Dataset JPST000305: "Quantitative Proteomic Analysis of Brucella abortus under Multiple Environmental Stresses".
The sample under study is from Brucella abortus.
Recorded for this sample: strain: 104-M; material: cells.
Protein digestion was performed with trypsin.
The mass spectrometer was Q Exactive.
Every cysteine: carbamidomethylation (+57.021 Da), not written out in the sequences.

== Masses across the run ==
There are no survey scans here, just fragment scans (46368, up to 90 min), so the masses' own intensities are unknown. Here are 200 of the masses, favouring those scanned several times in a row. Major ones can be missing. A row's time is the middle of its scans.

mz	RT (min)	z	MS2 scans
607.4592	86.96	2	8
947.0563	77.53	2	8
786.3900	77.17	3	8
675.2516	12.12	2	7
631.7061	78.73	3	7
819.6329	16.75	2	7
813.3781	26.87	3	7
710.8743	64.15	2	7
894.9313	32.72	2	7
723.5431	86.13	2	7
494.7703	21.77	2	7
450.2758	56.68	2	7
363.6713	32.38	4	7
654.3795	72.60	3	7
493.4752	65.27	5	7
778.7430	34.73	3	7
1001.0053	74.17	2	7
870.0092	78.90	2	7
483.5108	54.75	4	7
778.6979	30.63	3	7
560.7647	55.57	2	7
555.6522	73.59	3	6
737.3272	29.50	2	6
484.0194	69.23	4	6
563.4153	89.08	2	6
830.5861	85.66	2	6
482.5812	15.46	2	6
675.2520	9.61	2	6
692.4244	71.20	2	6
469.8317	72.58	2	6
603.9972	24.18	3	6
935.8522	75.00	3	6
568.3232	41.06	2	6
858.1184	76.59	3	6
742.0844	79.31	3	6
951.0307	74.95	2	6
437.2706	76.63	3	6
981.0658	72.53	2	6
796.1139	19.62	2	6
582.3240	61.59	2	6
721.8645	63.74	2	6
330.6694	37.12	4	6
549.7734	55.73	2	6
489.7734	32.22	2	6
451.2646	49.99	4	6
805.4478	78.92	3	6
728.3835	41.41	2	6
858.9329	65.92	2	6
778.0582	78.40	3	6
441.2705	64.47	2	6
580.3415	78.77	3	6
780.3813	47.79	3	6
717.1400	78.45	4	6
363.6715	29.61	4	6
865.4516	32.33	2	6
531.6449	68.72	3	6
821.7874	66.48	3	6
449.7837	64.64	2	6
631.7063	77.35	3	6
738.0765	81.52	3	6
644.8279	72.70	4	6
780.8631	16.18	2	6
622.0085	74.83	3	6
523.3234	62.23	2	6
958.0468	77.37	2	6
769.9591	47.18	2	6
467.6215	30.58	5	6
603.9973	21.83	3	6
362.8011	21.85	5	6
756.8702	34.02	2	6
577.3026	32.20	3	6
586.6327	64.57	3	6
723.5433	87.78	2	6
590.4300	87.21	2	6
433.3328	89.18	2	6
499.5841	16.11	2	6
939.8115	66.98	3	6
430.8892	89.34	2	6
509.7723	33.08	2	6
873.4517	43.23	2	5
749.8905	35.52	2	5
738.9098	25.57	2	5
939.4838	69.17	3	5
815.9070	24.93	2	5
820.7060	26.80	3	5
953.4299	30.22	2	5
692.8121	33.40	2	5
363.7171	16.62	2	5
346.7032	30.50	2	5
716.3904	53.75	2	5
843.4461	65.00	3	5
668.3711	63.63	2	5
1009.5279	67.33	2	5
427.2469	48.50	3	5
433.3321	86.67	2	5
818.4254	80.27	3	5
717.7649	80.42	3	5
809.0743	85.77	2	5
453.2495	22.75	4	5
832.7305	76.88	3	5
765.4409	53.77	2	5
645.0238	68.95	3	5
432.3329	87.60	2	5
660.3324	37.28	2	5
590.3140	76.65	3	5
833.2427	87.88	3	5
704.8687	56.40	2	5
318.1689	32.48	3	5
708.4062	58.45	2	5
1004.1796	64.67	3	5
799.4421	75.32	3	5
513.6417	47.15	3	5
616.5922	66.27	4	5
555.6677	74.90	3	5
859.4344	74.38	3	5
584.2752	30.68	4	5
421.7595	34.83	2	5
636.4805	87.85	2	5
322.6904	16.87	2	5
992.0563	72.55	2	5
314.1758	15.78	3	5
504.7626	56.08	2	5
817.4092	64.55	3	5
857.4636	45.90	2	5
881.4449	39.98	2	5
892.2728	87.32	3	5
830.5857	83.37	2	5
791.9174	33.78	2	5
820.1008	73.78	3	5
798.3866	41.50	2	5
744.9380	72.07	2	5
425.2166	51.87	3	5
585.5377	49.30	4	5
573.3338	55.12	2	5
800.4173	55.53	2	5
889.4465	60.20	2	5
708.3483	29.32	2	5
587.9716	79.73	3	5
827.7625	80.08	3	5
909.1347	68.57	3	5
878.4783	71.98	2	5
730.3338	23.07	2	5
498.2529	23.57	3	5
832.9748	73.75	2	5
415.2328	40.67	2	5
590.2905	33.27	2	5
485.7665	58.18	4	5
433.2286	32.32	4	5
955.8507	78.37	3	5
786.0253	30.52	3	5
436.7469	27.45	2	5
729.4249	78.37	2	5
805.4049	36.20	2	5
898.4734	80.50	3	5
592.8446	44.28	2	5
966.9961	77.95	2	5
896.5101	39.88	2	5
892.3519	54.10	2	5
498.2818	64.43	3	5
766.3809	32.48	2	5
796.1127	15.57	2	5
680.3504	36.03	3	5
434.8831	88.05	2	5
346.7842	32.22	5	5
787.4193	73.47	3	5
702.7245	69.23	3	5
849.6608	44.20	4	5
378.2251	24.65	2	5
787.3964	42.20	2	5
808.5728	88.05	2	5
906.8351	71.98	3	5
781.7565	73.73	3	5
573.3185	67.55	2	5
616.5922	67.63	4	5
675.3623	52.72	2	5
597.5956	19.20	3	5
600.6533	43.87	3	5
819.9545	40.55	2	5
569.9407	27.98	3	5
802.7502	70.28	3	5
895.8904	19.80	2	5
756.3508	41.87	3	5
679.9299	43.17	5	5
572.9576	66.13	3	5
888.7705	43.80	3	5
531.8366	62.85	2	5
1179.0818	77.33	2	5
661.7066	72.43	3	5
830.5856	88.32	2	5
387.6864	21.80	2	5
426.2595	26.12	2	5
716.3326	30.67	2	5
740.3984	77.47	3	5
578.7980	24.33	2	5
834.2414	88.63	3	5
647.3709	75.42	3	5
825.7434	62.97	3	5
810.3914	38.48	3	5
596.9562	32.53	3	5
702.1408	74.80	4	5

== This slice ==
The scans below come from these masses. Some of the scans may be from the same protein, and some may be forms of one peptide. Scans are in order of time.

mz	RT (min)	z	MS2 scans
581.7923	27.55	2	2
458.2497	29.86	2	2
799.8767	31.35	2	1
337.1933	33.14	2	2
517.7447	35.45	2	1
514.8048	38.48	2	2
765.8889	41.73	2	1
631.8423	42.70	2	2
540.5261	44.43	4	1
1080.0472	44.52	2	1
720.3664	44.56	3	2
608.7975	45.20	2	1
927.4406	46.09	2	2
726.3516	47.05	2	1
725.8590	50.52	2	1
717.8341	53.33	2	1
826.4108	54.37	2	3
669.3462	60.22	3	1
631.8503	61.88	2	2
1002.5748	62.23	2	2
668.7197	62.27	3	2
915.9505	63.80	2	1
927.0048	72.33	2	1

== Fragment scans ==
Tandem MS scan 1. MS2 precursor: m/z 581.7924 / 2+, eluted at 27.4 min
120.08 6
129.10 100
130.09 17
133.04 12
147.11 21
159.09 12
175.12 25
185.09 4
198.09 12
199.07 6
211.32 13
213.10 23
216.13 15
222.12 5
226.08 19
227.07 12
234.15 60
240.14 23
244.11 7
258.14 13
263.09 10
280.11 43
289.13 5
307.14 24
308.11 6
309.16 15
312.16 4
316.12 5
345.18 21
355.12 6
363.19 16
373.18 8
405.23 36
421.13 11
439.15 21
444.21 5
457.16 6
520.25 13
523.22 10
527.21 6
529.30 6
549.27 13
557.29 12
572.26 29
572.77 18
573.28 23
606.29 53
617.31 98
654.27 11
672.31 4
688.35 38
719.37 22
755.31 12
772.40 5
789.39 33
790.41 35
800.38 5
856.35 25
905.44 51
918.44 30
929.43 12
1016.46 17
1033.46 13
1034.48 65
What each peak is:
ion	m/z
y(1) +K	147.11
y(2) +S	234.15
y(3) +E	363.19
y(4) +W	549.27
y(5) +G	606.29
y(6) +I	719.37
y(7) +A	790.41
y(8) +D	905.44
y(9) +E	1034.48
b(2) +KE	258.14
b(3) +D	373.18
b(4) +A	444.21
b(5) +I	557.29
b(7) +GW	800.38
b(8) +E	929.43
b(9) +S	1016.46
y(1)-H2O	129.10
y(1)-NH3	130.09
y(2)-H2O	216.13
y(7)-H2O	772.40
b(2)-H2O	240.14
a(3)	345.18
a(5)	529.30
precursor-NH3++	573.28
W immonium	159.09
Candidate sequences:
1. KEDAIGWESK	0.99
Looks chimeric with: QDETAPDVMR, 2+, precursor 581.27. Ions: y(1) 175.12, y(3) 405.23, y(4) 520.25, y(5) 617.31, y(6) 688.35, y(7) 789.39, y(8) 918.44, y(9) 1033.46

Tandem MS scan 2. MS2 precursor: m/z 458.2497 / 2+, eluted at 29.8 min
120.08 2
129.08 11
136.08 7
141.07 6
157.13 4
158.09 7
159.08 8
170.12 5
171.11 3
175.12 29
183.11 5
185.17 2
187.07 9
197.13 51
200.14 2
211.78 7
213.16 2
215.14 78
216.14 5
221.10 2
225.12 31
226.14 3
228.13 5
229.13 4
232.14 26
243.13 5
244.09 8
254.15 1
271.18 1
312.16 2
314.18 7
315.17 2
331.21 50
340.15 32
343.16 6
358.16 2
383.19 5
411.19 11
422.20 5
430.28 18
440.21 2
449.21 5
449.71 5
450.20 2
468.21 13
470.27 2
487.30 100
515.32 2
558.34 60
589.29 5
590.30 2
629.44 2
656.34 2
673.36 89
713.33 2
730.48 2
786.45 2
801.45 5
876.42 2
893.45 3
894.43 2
What each peak is:
ion	m/z
y(1) +R	175.12
y(2) +G	232.14
y(3) +V	331.21
y(4) +V	430.28
y(5) +G	487.30
y(6) +A	558.34
y(7) +D	673.36
y(8) +L	786.45
b(2) +EL	243.13
b(3) +D	358.16
y(1)-NH3	158.09
y(3)-NH3	314.18
y(5)-NH3	470.27
y(7)-NH3	656.34
b(2)-H2O	225.12
b(3)-H2O	340.15
b(4)-H2O	411.19
b(5)-H2O	468.21
a(2)	215.14
internal DA-CO	159.08
internal DA	187.07
internal AGV	228.13
internal DAG	244.09
internal DAGV	343.16
Candidate sequences:
1. ELDAGVVGR	0.99

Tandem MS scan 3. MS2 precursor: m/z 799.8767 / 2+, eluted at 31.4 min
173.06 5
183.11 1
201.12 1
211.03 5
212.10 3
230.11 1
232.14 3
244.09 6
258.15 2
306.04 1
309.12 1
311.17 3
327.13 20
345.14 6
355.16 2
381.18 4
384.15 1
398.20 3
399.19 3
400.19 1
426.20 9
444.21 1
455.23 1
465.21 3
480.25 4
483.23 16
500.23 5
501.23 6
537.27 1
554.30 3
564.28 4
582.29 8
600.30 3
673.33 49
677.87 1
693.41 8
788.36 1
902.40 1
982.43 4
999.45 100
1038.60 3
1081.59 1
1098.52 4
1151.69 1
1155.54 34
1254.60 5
What each peak is:
ion	m/z
y(2) +GR	232.14
y(6)	673.33
y(7) +D	788.36
y(8) +N	902.40
y(9) +P	999.45
y(9)++	500.23
y(10) +V	1098.52
y(11) +G	1155.54
y(12) +V	1254.60
b(2) +DG	173.06
b(3) +A	244.09
b(4) +T	345.14
b(5) +V	444.21
b(6) +G	501.23
b(7) +V	600.30
y(9)-NH3	982.43
b(4)-H2O	327.13
b(5)-H2O	426.20
b(7)-H2O	582.29
internal TV-H2O	183.11
internal TV	201.12
internal PN	212.10
internal GAT	230.11
internal TVG	258.15
internal VPN	311.17
Candidate sequences:
1. DGATVGVPNDPTNEGR	0.99

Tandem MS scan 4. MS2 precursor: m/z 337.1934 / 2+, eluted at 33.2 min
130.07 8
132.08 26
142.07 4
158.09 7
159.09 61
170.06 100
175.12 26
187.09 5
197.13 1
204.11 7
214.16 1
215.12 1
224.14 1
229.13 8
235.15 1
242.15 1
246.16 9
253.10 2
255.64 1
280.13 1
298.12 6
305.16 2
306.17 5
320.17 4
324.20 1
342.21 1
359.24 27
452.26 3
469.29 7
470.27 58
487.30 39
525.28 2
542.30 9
What each peak is: no ion series assigned
Candidate sequences: unassigned

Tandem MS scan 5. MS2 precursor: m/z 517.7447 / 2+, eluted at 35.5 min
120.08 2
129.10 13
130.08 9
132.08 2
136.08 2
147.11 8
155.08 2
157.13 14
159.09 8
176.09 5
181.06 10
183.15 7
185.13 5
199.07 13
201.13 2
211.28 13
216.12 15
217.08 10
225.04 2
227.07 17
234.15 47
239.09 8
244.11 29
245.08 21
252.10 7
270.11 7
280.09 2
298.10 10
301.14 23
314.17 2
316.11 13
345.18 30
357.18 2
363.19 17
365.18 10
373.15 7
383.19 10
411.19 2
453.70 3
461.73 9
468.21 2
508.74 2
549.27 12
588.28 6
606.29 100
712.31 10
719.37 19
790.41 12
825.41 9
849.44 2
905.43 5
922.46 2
Compared with scan 1, the neutral mass is about 128.10 Da lighter. Recurring here: that scan's y(1), y(2), y(3), y(4), y(5), y(6), y(7) and y(8). Moved by the same mass: scan 1's b(3) to 245.08 (b(2) here), b(4) to 316.11 (b(3) here).
What each peak is:
ion	m/z
y(1) +K	147.11
y(2) +S	234.15
y(3) +E	363.19
y(4) +W	549.27
y(5) +G	606.29
y(6) +I	719.37
y(7) +A	790.41
y(8) +D	905.43
b(2) +ED	245.08
b(3) +A	316.11
y(1)-H2O	129.10
y(3)-H2O	345.18
y(5)-H2O	588.28
b(2)-H2O	227.07
b(3)-H2O	298.10
b(4)-H2O	411.19
b(5)-H2O	468.21
a(2)	217.08
precursor-H2O++	508.74
internal AI-CO	157.13
internal AI	185.13
internal GW	244.11
internal GWE	373.15
W immonium	159.09
Candidate sequences:
1. EDAIGWESK	0.99

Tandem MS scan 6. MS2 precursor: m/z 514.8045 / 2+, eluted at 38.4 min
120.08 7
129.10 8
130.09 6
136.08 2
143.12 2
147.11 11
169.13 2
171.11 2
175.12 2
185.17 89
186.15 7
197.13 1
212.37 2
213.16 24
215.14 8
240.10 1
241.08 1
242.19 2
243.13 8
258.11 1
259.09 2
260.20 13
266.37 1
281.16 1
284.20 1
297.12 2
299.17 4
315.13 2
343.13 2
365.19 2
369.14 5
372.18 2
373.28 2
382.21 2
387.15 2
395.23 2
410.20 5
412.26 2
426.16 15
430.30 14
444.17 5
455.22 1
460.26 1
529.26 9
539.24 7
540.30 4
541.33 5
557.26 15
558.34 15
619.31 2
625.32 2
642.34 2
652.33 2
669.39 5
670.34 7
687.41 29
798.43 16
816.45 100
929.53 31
What each peak is:
ion	m/z
y(1) +K	147.11
y(2) +I	260.20
y(3) +L	373.28
y(4) +G	430.30
y(6) +EQ	687.41
y(7) +E	816.45
y(8) +L	929.53
b(2) +VL	213.16
y(1)-NH3	130.09
y(2)-H2O	242.19
y(6)-H2O	669.39
y(7)-H2O	798.43
a(2)	185.17
internal GL-CO	143.12
internal GL	171.11
internal LE-CO	215.14
internal EQ-H2O	240.10
internal EE-H2O	241.08
internal LE	243.13
internal EQ	258.11
internal EE	259.09
internal GLI	284.20
internal EQG-H2O	297.12
internal QGL	299.17
internal EQG	315.13
internal EEQ-H2O	369.14
internal LEE	372.18
internal EEQ	387.15
internal QGLI	412.26
internal EEQG	444.17
Candidate sequences:
1. VLEEQGLIK	0.99

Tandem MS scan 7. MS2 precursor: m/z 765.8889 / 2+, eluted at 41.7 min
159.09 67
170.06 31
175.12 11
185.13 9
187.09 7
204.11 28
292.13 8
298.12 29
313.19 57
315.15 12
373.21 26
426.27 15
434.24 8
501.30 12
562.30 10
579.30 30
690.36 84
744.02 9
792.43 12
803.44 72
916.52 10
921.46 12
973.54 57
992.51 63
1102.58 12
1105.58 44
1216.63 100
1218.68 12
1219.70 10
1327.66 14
What each peak is:
ion	m/z
y(1) +R	175.12
y(4) +TAS	434.24
y(5) +Q	562.30
y(7) +GA	690.36
y(8) +I	803.44
y(9) +L	916.52
y(10) +G	973.54
y(11) +E	1102.58
y(12) +N	1216.63
b(2) +WQ	315.15
y(13)-NH3	1327.66
b(2)-NH3	298.12
W immonium	159.09
Candidate sequences:
1. WQNEGLIGAQTASR	0.99

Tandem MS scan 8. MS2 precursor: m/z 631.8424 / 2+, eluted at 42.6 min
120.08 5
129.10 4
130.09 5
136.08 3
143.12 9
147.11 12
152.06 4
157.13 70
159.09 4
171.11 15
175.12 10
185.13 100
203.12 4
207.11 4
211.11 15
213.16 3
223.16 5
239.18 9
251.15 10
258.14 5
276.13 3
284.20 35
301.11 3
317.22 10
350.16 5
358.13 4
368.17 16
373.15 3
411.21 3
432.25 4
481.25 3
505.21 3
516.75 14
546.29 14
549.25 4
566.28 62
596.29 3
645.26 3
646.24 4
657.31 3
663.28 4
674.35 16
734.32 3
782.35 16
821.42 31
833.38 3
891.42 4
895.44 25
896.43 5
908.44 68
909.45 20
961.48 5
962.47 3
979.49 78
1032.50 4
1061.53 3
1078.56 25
What each peak is:
ion	m/z
y(1) +K	147.11
y(3) +AV	317.22
y(4) +D	432.25
y(5) +N	546.29
y(6) +Q	674.35
y(7) +F	821.42
y(7)++	411.21
y(8) +S	908.44
y(9) +A	979.49
y(10) +V	1078.56
b(2) +AL	185.13
b(3) +V	284.20
y(1)-H2O	129.10
y(1)-NH3	130.09
y(6)-NH3	657.31
y(8)-NH3	891.42
y(9)-H2O	961.48
y(9)-NH3	962.47
y(10)-NH3	1061.53
a(2)	157.13
internal VA-CO	143.12
internal VA	171.11
internal LV	213.16
internal VAS	258.14
internal FQ	276.13
internal NDA	301.11
internal QND	358.13
internal FQND	505.21
F immonium	120.08
Candidate sequences:
1. ALVASFQNDAVK	0.99
Looks chimeric with: MVHLTDPYMR, 2+, precursor 631.81. Ions: y(1) 175.12, b(3) 368.17, y(4) 566.28, y(6) 782.35, y(7) 895.44, y(8) 1032.50

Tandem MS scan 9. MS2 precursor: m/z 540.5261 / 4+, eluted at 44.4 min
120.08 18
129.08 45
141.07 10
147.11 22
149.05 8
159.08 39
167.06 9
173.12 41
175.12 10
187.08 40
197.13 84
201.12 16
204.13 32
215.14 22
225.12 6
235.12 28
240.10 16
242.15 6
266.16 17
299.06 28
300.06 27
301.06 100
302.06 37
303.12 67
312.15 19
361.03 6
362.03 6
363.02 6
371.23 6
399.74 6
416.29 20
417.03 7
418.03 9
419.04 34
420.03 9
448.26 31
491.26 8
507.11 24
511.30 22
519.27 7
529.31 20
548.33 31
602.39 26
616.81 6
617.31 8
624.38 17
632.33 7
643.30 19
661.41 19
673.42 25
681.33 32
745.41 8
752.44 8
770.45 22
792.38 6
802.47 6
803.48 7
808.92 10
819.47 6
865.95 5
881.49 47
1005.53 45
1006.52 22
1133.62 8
What each peak is:
ion	m/z
y(1) +K	147.11
y(5)	632.33
y(6) +L	745.41
y(8) +PY	1005.53
y(9) +K	1133.62
y(13)++	808.92
y(14)++ +N	865.95
y(3)-NH3	371.23
y(17)-H2O++	1006.52
b(2)-H2O	225.12
b(11)-H2O++	617.31
a(2)	215.14
F immonium	120.08
Candidate sequences:
1. EIDANAFQHKPYLDEQIK	0.90
Looks chimeric with: QITTNAGEEASVIVGK, 3+, precursor 539.62. Ions: y(2) 204.13, b(2) 242.15, y(4) 416.29, y(6) 602.39, y(7) 673.42, y(8) 802.47

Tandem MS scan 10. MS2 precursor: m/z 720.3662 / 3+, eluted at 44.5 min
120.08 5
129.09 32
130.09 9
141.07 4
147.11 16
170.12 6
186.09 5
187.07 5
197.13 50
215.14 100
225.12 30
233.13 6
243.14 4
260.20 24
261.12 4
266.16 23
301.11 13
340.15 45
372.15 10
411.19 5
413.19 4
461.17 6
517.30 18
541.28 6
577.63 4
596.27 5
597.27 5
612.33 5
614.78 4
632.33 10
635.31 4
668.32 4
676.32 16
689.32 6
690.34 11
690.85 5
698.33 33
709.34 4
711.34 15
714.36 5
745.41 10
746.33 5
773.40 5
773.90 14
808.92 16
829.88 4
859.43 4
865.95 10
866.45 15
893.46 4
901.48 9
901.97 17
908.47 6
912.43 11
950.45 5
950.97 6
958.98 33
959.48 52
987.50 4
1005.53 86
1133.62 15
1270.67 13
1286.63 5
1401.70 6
Same neutral mass as scan 9, at another charge and at about the same time. Recurring here: that scan's y(1), y(5), y(6), y(8), y(9), y(13)++ and y(14)++.
What each peak is:
ion	m/z
y(1) +K	147.11
y(2) +I	260.20
y(4) +EQ	517.30
y(5) +D	632.33
y(6) +L	745.41
y(7) +Y	908.47
y(8) +P	1005.53
y(9) +K	1133.62
y(10) +H	1270.67
y(12)++ +FQ	773.40
y(13)++ +A	808.92
y(14)++ +N	865.95
y(15)++ +A	901.48
y(16)++ +D	958.98
b(2) +EI	243.14
b(16)++	950.45
y(1)-NH3	130.09
y(8)-H2O	987.50
b(2)-H2O	225.12
b(3)-H2O	340.15
b(4)-H2O	411.19
b(6)-H2O	596.27
a(2)	215.14
precursor-H2O+++	714.36
internal AN	186.09
internal DA	187.07
internal PY-CO	233.13
internal PY	261.12
internal HK	266.16
internal DAN	301.11
internal DANA	372.15
internal FQH	413.19
F immonium	120.08
y(16)++ isotope	959.48
Candidate sequences:
1. EIDANAFQHKPYLDEQIK	0.99

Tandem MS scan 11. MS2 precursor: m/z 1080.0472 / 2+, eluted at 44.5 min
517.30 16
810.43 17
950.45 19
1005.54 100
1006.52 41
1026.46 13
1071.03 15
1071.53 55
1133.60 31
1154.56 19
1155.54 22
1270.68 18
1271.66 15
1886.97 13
The same neutral mass as scan 10, at another charge and at about the same time. Shared peaks include that scan's b(16)++, y(4), y(8), y(9) and y(10).
What each peak is:
ion	m/z
y(4)	517.30
y(8)	1005.54
y(9) +K	1133.60
y(10) +H	1270.68
b(9)	1026.46
b(10) +K	1154.56
b(16)++	950.45
y(17)-H2O++	1006.52
precursor-H2O++	1071.03
precursor-NH3++	1071.53
Candidate sequences:
1. EIDANAFQHKPYLDEQIK	0.90

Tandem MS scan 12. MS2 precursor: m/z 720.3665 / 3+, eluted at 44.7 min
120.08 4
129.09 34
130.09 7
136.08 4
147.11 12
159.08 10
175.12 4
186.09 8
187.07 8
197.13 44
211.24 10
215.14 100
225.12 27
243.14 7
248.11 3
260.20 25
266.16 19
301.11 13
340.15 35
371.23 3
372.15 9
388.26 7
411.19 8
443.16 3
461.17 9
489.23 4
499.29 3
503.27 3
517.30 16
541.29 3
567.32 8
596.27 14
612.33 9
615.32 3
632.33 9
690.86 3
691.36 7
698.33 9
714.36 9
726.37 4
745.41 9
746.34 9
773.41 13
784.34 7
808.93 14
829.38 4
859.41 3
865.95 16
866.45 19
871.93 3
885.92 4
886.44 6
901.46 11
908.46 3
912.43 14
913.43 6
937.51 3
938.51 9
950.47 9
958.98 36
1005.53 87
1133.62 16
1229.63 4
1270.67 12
Same precursor as scan 10 and at about the same time. Shared peaks include that scan's y(8), y(9), y(10), y(12)++, y(13)++, y(14)++, y(15)++ and y(16)++.
What each peak is:
ion	m/z
y(1) +K	147.11
y(2) +I	260.20
y(3) +Q	388.26
y(4) +E	517.30
y(5) +D	632.33
y(6) +L	745.41
y(8) +PY	1005.53
y(8)++	503.27
y(9) +K	1133.62
y(9)++	567.32
y(10) +H	1270.67
y(12)++ +FQ	773.41
y(13)++ +A	808.93
y(14)++ +N	865.95
y(15)++ +A	901.46
y(16)++ +D	958.98
b(2) +EI	243.14
y(1)-NH3	130.09
y(3)-NH3	371.23
y(4)-H2O	499.29
y(11)-H2O++	690.86
y(11)-NH3++	691.36
b(2)-H2O	225.12
b(3)-H2O	340.15
b(4)-H2O	411.19
b(6)-H2O	596.27
a(2)	215.14
precursor-H2O+++	714.36
internal DA-CO	159.08
internal AN	186.09
internal DA	187.07
internal HK	266.16
internal DAN	301.11
internal DANA	372.15
internal PYLD	489.23
internal FQHK	541.29
F immonium	120.08
Y immonium	136.08
y(14)++ isotope	866.45
Candidate sequences:
1. EIDANAFQHKPYLDEQIK	0.99

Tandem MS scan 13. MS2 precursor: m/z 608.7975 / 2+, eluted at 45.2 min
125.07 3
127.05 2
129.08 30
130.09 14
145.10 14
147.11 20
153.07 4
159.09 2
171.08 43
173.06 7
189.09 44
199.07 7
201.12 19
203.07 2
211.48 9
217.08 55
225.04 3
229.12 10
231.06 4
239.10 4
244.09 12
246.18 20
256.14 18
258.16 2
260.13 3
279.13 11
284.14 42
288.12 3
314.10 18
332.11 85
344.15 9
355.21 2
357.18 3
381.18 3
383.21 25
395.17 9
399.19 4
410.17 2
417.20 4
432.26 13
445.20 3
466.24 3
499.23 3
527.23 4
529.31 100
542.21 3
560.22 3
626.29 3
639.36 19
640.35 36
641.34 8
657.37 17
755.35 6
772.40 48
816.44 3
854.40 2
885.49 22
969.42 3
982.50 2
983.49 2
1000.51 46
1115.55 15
What each peak is:
ion	m/z
y(1) +K	147.11
y(2) +V	246.18
y(3) +W	432.26
y(4) +P	529.31
y(5) +Q	657.37
y(6) +D	772.40
y(7) +L	885.49
y(8) +D	1000.51
y(9) +D	1115.55
b(2) +TD	217.08
b(3) +D	332.11
b(4) +L	445.20
b(5) +D	560.22
y(1)-NH3	130.09
y(5)-NH3	640.35
y(8)-H2O	982.50
y(8)-NH3	983.49
b(2)-H2O	199.07
b(3)-H2O	314.10
b(5)-H2O	542.21
a(2)	189.09
a(4)	417.20
internal DL-CO	201.12
internal DD-CO	203.07
internal DL	229.12
internal DD	231.06
internal DQ	244.09
internal PW-CO	256.14
internal PW	284.14
internal DDL	344.15
internal LDQ	357.18
internal PWV	383.21
internal DQPW	527.23
W immonium	159.09
Candidate sequences:
1. TDDLDQPWVK	0.99

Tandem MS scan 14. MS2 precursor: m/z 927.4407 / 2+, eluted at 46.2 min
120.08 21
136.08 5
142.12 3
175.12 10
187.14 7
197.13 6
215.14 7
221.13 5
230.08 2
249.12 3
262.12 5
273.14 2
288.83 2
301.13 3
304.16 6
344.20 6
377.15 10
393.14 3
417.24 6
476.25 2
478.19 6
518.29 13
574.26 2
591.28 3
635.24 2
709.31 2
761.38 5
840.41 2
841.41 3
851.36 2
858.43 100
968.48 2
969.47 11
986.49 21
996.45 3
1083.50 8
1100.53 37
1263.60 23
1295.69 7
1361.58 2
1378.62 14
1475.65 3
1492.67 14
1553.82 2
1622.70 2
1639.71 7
What each peak is:
ion	m/z
y(1) +R	175.12
y(2) +E	304.16
y(3) +L	417.24
y(4) +T	518.29
y(6) +NE	761.38
y(7) +P	858.43
y(8) +Q	986.49
y(9) +N	1100.53
y(10) +Y	1263.60
y(11) +D	1378.62
y(12) +N	1492.67
y(13) +F	1639.71
b(2) +IT	215.14
b(4) +FN	476.25
b(5) +D	591.28
b(8) +YNQ	996.45
y(7)-H2O	840.41
y(7)-NH3	841.41
y(8)-H2O	968.48
y(8)-NH3	969.47
y(9)-NH3	1083.50
y(11)-NH3	1361.58
y(12)-NH3	1475.65
y(13)-NH3	1622.70
b(2)-H2O	197.13
b(3)-H2O	344.20
b(5)-NH3	574.26
b(7)-NH3	851.36
a(2)	187.14
internal TF-CO	221.13
internal ND	230.08
internal TF	249.12
internal FN	262.12
internal FND	377.15
internal NDY	393.14
internal TFND	478.19
F immonium	120.08
Y immonium	136.08
Candidate sequences:
1. ITFNDYNQPNETLER	0.99

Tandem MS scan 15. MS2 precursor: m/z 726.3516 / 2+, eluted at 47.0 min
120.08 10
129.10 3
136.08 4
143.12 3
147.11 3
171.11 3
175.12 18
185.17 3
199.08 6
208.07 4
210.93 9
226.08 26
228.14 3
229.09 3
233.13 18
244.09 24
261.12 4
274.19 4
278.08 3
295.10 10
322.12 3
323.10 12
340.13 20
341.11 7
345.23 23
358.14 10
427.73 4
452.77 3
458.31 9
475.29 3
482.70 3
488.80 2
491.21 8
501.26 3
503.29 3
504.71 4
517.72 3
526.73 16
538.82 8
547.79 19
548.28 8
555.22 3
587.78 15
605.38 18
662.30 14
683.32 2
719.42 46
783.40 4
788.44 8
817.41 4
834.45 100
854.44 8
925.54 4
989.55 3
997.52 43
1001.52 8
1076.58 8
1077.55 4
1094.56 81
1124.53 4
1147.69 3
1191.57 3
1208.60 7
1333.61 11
What each peak is:
ion	m/z
y(1) +R	175.12
y(2) +V	274.19
y(3) +A	345.23
y(4) +I	458.31
y(5) +F	605.38
y(6) +N	719.42
y(7) +N[+0.9840]	834.45
y(8) +Y	997.52
y(9) +P	1094.56
y(9)++	547.79
y(10) +N	1208.60
b(2) +EN	244.09
b(3) +N	358.14
y(7)-NH3	817.41
y(9)-NH3	1077.55
y(10)-NH3	1191.57
b(2)-H2O	226.08
b(3)-H2O	340.13
b(3)-NH3	341.11
internal AV-CO	143.12
internal AV	171.11
internal NN	229.09
internal PY-CO	233.13
internal PY	261.12
F immonium	120.08
Y immonium	136.08
Candidate sequences:
1. ENNPYN[+0.9840]NFIAVR	0.98

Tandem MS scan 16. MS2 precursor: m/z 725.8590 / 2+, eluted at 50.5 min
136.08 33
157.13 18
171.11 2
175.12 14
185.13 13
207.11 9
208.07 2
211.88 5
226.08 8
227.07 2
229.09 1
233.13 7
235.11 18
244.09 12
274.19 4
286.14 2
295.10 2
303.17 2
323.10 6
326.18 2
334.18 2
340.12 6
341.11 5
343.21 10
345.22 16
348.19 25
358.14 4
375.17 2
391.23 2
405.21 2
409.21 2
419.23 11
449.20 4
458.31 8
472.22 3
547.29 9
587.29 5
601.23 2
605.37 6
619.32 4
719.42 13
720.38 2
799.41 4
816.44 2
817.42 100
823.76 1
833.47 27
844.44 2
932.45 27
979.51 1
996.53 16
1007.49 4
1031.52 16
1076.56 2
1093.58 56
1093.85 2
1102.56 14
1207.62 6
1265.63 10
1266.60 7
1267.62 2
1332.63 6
Compared with scan 15, this peptide measures about 0.99 Da lighter. The peaks in common include that scan's b(2), b(3), y(1), y(2), y(3), y(4), y(5) and y(6). Shifted by that mass, divided by the ion's charge: scan 15's y(7) to 833.47, y(8) to 996.53, y(9) to 1093.58, y(9)++ to 547.29, y(10) to 1207.62.
What each peak is:
ion	m/z
y(1) +R	175.12
y(2) +V	274.19
y(3) +A	345.22
y(4) +I	458.31
y(5) +F	605.37
y(6) +N	719.42
y(7) +N	833.47
y(8) +Y	996.53
y(9) +P	1093.58
y(9)++	547.29
y(10) +N	1207.62
b(2) +EN	244.09
b(3) +N	358.14
y(7)-NH3	816.44
y(8)-NH3	979.51
y(9)-NH3	1076.56
b(2)-H2O	226.08
b(2)-NH3	227.07
b(3)-H2O	340.12
b(3)-NH3	341.11
b(5)-NH3	601.23
internal AV	171.11
internal NN	229.09
internal NPY	375.17
Y immonium	136.08
Candidate sequences:
1. ENNPYNNFIAVR	0.99
Looks chimeric with: AIYAVDPTFEPAR, 2+, precursor 725.37. Ions: b(2) 185.13, y(3) 343.21, b(3) 348.19, b(4) 419.23, y(5) 619.32, y(7) 817.42, y(8) 932.45, y(9) 1031.52, y(10) 1102.56

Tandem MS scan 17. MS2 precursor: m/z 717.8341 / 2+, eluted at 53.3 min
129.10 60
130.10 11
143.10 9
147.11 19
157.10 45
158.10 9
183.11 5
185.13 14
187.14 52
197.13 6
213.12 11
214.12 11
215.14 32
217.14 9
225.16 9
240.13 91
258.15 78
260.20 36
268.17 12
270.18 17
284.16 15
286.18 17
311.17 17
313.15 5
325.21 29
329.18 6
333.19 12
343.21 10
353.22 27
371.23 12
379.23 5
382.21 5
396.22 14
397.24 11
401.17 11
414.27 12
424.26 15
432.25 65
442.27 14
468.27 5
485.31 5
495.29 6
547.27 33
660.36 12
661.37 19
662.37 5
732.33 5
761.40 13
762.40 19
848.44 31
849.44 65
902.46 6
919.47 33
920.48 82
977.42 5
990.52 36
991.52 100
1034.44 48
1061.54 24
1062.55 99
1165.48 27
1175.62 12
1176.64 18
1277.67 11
What each peak is:
ion	m/z
y(1) +K	147.11
y(2) +W	333.19
y(8)	977.42
y(9) +G	1034.44
y(10) +M	1165.48
b(3) +VGI	270.18
a(2)	129.10
Candidate sequences:
1. VGIMGGEDEDVWK	0.90
Looks chimeric with: GVTLAAASTLDGDLK, 2+, precursor 716.39. Ions: b(3) 258.15, y(2) 260.20, b(4) 371.23, y(4) 432.25, b(5) 442.27, y(5) 547.27, y(6) 660.36, y(7) 761.40, y(8) 848.44, y(9) 919.47, y(10) 990.52, y(11) 1061.54

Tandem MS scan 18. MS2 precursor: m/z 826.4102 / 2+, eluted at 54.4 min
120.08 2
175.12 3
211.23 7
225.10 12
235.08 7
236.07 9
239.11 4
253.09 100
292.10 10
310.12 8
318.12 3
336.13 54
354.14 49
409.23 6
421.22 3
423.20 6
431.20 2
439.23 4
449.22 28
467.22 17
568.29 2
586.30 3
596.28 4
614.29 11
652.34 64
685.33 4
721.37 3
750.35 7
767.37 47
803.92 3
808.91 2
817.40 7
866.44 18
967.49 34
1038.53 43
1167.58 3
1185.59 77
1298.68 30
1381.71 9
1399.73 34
What each peak is: no ion series assigned
Candidate sequences: no peptide assigned
Part of the spectrum fits: DHTIFATVNGSVSFR, 2+, precursor 825.92. Ions: y(1) 175.12, b(2) 253.09, b(3) 354.14, b(4) 467.22, b(5) 614.29, y(6) 652.34, b(6) 685.33

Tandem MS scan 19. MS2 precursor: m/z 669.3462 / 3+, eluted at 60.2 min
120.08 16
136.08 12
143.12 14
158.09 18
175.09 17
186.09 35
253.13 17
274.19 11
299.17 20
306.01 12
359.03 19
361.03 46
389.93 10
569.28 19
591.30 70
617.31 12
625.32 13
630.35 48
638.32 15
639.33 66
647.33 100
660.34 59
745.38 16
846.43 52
What each peak is: no ion series assigned
Candidate sequences: no confident match

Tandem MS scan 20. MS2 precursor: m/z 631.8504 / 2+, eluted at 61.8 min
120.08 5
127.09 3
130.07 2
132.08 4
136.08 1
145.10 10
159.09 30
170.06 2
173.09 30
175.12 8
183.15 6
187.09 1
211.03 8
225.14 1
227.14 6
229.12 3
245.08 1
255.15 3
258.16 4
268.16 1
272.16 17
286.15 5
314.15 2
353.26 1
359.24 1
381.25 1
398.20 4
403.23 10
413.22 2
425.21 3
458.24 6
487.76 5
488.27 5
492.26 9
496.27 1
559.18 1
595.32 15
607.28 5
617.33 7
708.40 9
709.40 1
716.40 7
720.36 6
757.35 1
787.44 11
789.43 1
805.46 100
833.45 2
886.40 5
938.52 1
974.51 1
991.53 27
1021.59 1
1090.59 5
What each peak is:
ion	m/z
y(1) +R	175.12
y(3) +YS	425.21
y(5) +GI	595.32
y(6) +I	708.40
y(7) +P	805.46
y(7)++	403.23
y(8) +W	991.53
y(8)++	496.27
y(9) +V	1090.59
b(2) +TA	173.09
b(3) +V	272.16
b(4) +W	458.24
y(7)-H2O	787.44
y(8)-NH3	974.51
y(8)-NH3++	487.76
a(2)	145.10
internal VW-CO	258.16
internal PIG	268.16
internal VW	286.15
internal PIGI	381.25
Y immonium	136.08
W immonium	159.09
Candidate sequences:
1. TAVWPIGIYSR	0.99

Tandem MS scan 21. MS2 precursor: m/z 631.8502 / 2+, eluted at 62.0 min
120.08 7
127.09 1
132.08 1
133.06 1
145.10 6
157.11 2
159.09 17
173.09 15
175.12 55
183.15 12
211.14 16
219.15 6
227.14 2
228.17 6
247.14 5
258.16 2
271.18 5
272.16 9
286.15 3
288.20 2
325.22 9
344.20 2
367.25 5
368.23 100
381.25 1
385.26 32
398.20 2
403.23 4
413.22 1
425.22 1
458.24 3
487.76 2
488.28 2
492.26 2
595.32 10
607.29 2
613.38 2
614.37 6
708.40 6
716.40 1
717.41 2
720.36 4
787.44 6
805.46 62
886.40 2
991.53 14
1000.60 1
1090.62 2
Same precursor as scan 20 and at about the same time. The peaks in common include that scan's b(4), y(1), y(3), y(5), y(6), y(7), y(7)++ and y(8).
What each peak is:
ion	m/z
y(1) +R	175.12
y(3) +YS	425.22
y(5) +GI	595.32
y(6) +I	708.40
y(7) +P	805.46
y(7)++	403.23
y(8) +W	991.53
y(9) +V	1090.62
b(2) +TA	173.09
b(3) +V	272.16
b(4) +W	458.24
y(1)-H2O	157.11
y(7)-H2O	787.44
y(8)-NH3++	487.76
a(2)	145.10
internal PI-CO	183.15
internal PI	211.14
internal VW-CO	258.16
internal VW	286.15
internal PIGI	381.25
W immonium	159.09
Candidate sequences:
1. TAVWPIGIYSR	0.99

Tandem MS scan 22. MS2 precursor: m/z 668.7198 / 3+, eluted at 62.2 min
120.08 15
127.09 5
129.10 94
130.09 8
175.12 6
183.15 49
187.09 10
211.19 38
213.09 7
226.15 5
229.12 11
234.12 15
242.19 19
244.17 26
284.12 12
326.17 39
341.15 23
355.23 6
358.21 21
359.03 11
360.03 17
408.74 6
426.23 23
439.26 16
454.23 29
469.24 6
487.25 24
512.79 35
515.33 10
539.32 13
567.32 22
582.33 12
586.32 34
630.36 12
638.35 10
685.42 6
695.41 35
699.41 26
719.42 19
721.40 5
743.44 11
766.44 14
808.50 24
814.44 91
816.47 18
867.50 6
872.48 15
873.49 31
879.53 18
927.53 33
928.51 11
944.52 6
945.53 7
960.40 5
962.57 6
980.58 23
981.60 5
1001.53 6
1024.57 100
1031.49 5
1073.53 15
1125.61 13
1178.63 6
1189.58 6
What each peak is:
ion	m/z
y(2) +PK	244.17
y(3) +N	358.21
y(4) +E	487.25
y(5) +V	586.32
y(6) +I	699.41
y(7) +D	814.44
y(8) +I	927.53
y(9) +P	1024.57
y(9)++	512.79
y(10) +T	1125.61
b(2) +LK	242.19
b(6)	582.33
b(7) +I	695.41
b(8) +L	808.50
b(9) +A	879.53
b(10) +T	980.58
b(11)++ +P	539.32
y(1)-H2O	129.10
y(2)-H2O	226.15
y(4)-H2O	469.24
y(11)-H2O	1178.63
b(10)-H2O	962.57
b(17)-NH3++	872.48
internal PD	213.09
internal ID	229.12
internal PDA	284.12
internal PID	326.17
internal AGIL	355.23
internal PIDI	439.26
internal PDAGI	454.23
internal PDAGIL	567.32
Candidate sequences:
1. LKPDAGILATPIDIVENPK	0.99

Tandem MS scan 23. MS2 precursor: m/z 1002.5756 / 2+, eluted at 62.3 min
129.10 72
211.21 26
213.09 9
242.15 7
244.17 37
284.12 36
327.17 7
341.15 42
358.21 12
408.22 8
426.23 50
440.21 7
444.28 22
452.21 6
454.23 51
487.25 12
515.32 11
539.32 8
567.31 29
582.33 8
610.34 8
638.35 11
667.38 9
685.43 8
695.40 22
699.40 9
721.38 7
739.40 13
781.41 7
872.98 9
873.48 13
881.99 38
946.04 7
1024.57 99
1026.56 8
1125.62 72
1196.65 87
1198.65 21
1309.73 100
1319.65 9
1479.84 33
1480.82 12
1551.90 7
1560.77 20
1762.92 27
Same neutral mass as scan 22, in a different charge state and at about the same time. The peaks in common include that scan's b(7), b(11)++, y(2), y(3), y(4), y(6), y(9) and y(10).
What each peak is:
ion	m/z
y(2) +PK	244.17
y(3) +N	358.21
y(4) +E	487.25
y(6) +IV	699.40
y(9) +PID	1024.57
y(10) +T	1125.62
y(11) +A	1196.65
y(12) +L	1309.73
y(14) +GI	1479.84
y(17)++ +PDA	881.99
y(18)++ +K	946.04
b(6)	582.33
b(7) +I	695.40
b(11)++	539.32
y(1)-H2O	129.10
y(17)-H2O++	872.98
y(17)-NH3++	873.48
internal PD	213.09
internal AGI	242.15
internal PDA	284.12
internal PDAGI	454.23
internal PDAGIL	567.31
Candidate sequences:
1. LKPDAGILATPIDIVENPK	0.99

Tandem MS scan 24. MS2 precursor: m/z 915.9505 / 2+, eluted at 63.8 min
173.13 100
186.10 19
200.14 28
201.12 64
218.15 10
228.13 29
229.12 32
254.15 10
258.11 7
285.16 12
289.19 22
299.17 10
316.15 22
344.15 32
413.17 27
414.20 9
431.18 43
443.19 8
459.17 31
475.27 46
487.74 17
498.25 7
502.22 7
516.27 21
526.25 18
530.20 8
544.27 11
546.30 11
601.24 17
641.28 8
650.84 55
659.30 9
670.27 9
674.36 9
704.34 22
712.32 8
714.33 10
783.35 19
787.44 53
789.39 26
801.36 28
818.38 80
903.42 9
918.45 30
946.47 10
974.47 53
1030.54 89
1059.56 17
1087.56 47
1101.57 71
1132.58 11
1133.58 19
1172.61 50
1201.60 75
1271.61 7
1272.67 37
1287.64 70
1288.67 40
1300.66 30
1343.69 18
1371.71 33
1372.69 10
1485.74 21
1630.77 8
What each peak is:
ion	m/z
y(2) +AK	218.15
y(3) +A	289.19
y(4) +W	475.27
y(6) +ND	704.34
y(7) +N	818.38
y(9) +IV	1030.54
y(10) +A	1101.57
y(11) +A	1172.61
y(12) +D	1287.64
y(15) +DDL	1630.77
b(2) +SI	201.12
b(3) +D	316.15
b(4) +D	431.18
b(5) +L	544.27
b(6) +D	659.30
b(8) +AA	801.36
y(2)-H2O	200.14
b(4)-H2O	413.17
b(5)-H2O	526.25
b(6)-H2O	641.28
b(7)-H2O	712.32
b(8)-H2O	783.35
a(2)	173.13
a(5)	516.27
internal ID	229.12
internal DAA	258.11
internal IDD	344.15
internal VNND	443.19
internal DDLD	459.17
internal NNDW	530.20
Candidate sequences:
1. SIDDLDAAIVNNDWAAK	0.99
Looks chimeric with: REFIQDNALNVANLDV, 2+, precursor 915.97. Ions: b(5) 674.36, b(6) 789.39, b(8) 974.47, b(9) 1087.56, b(10) 1201.60, b(12) 1371.71

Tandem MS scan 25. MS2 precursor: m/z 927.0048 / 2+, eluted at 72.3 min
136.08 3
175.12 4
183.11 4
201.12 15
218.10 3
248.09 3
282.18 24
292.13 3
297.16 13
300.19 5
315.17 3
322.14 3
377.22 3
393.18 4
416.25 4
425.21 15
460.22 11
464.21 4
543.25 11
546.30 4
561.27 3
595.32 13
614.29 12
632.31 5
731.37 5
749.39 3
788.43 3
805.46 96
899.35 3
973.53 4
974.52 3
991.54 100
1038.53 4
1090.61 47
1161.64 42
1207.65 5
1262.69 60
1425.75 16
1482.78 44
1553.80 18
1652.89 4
Relative to scan 20, this peptide measures about 590.31 Da heavier. The peaks in common include scan 20's y(1), y(3), y(5), y(7), y(8) and y(9).
What each peak is:
ion	m/z
y(1) +R	175.12
y(3) +YS	425.21
y(5) +GI	595.32
y(7) +PI	805.46
y(8) +W	991.54
y(9) +V	1090.61
y(10) +A	1161.64
y(11) +T	1262.69
y(12) +Y	1425.75
y(13) +G	1482.78
y(14) +A	1553.80
y(15) +V	1652.89
b(2) +IS	201.12
b(3) +V	300.19
y(7)-NH3	788.43
y(8)-H2O	973.53
y(8)-NH3	974.52
b(2)-H2O	183.11
b(3)-H2O	282.18
internal AGY	292.13
internal SVAG	315.17
internal GYT	322.14
internal AGYT	393.18
Y immonium	136.08
Candidate sequences:
1. ISVAGYTAVWPIGIYSR	0.99

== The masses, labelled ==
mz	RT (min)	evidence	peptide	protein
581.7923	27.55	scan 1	KEDAIGWESK	Lipoprotein (Q579H7)
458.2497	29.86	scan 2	ELDAGVVGR	Lipoprotein (Q579H7)
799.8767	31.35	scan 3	DGATVGVPNDPTNEGR	Lipoprotein (Q579H7)
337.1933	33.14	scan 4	not assigned	-
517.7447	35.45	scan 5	EDAIGWESK	Lipoprotein (Q579H7)
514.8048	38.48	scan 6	VLEEQGLIK	Lipoprotein (Q579H7)
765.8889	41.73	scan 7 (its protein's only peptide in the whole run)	WQNEGLIGAQTASR	Hypothetical membrane protein (Q57DL1) (rests on one peptide)
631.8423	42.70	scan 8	ALVASFQNDAVK	Lipoprotein (Q579H7)
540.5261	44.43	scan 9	EIDANAFQHKPYLDEQIK	Lipoprotein (Q579H7)
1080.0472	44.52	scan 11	EIDANAFQHKPYLDEQIK	Lipoprotein (Q579H7)
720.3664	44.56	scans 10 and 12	EIDANAFQHKPYLDEQIK	Lipoprotein (Q579H7)
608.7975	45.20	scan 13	TDDLDQPWVK	Lipoprotein (Q579H7)
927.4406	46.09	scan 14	ITFNDYNQPNETLER	Lipoprotein (Q579H7)
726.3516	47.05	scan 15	ENNPYN[+0.9840]NFIAVR	Lipoprotein (Q579H7)
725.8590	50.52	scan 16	ENNPYNNFIAVR	Lipoprotein (Q579H7)
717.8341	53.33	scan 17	VGIMGGEDEDVWK	Lipoprotein (Q579H7)
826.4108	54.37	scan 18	not assigned	-
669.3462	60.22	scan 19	not assigned	-
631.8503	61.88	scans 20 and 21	TAVWPIGIYSR	Lipoprotein (Q579H7)
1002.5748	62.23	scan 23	LKPDAGILATPIDIVENPK	Lipoprotein (Q579H7)
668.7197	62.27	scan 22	LKPDAGILATPIDIVENPK	Lipoprotein (Q579H7)
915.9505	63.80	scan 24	SIDDLDAAIVNNDWAAK	Lipoprotein (Q579H7)
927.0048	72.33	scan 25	ISVAGYTAVWPIGIYSR	Lipoprotein (Q579H7)

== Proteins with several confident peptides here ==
- Scans 1, 2, 3, 5, 6, 8, 9, 10, 11, 12, 13, 14, 15, 16, 17, 20, 21, 22, 23, 24 and 25: 15 peptides of Lipoprotein (BruAb2_0273, Q579H7). These scans cover residues 44-56, 72-86, 88-105, 111-127, 137-152, 156-183, 189-214 and 219-262 of its 278 residues.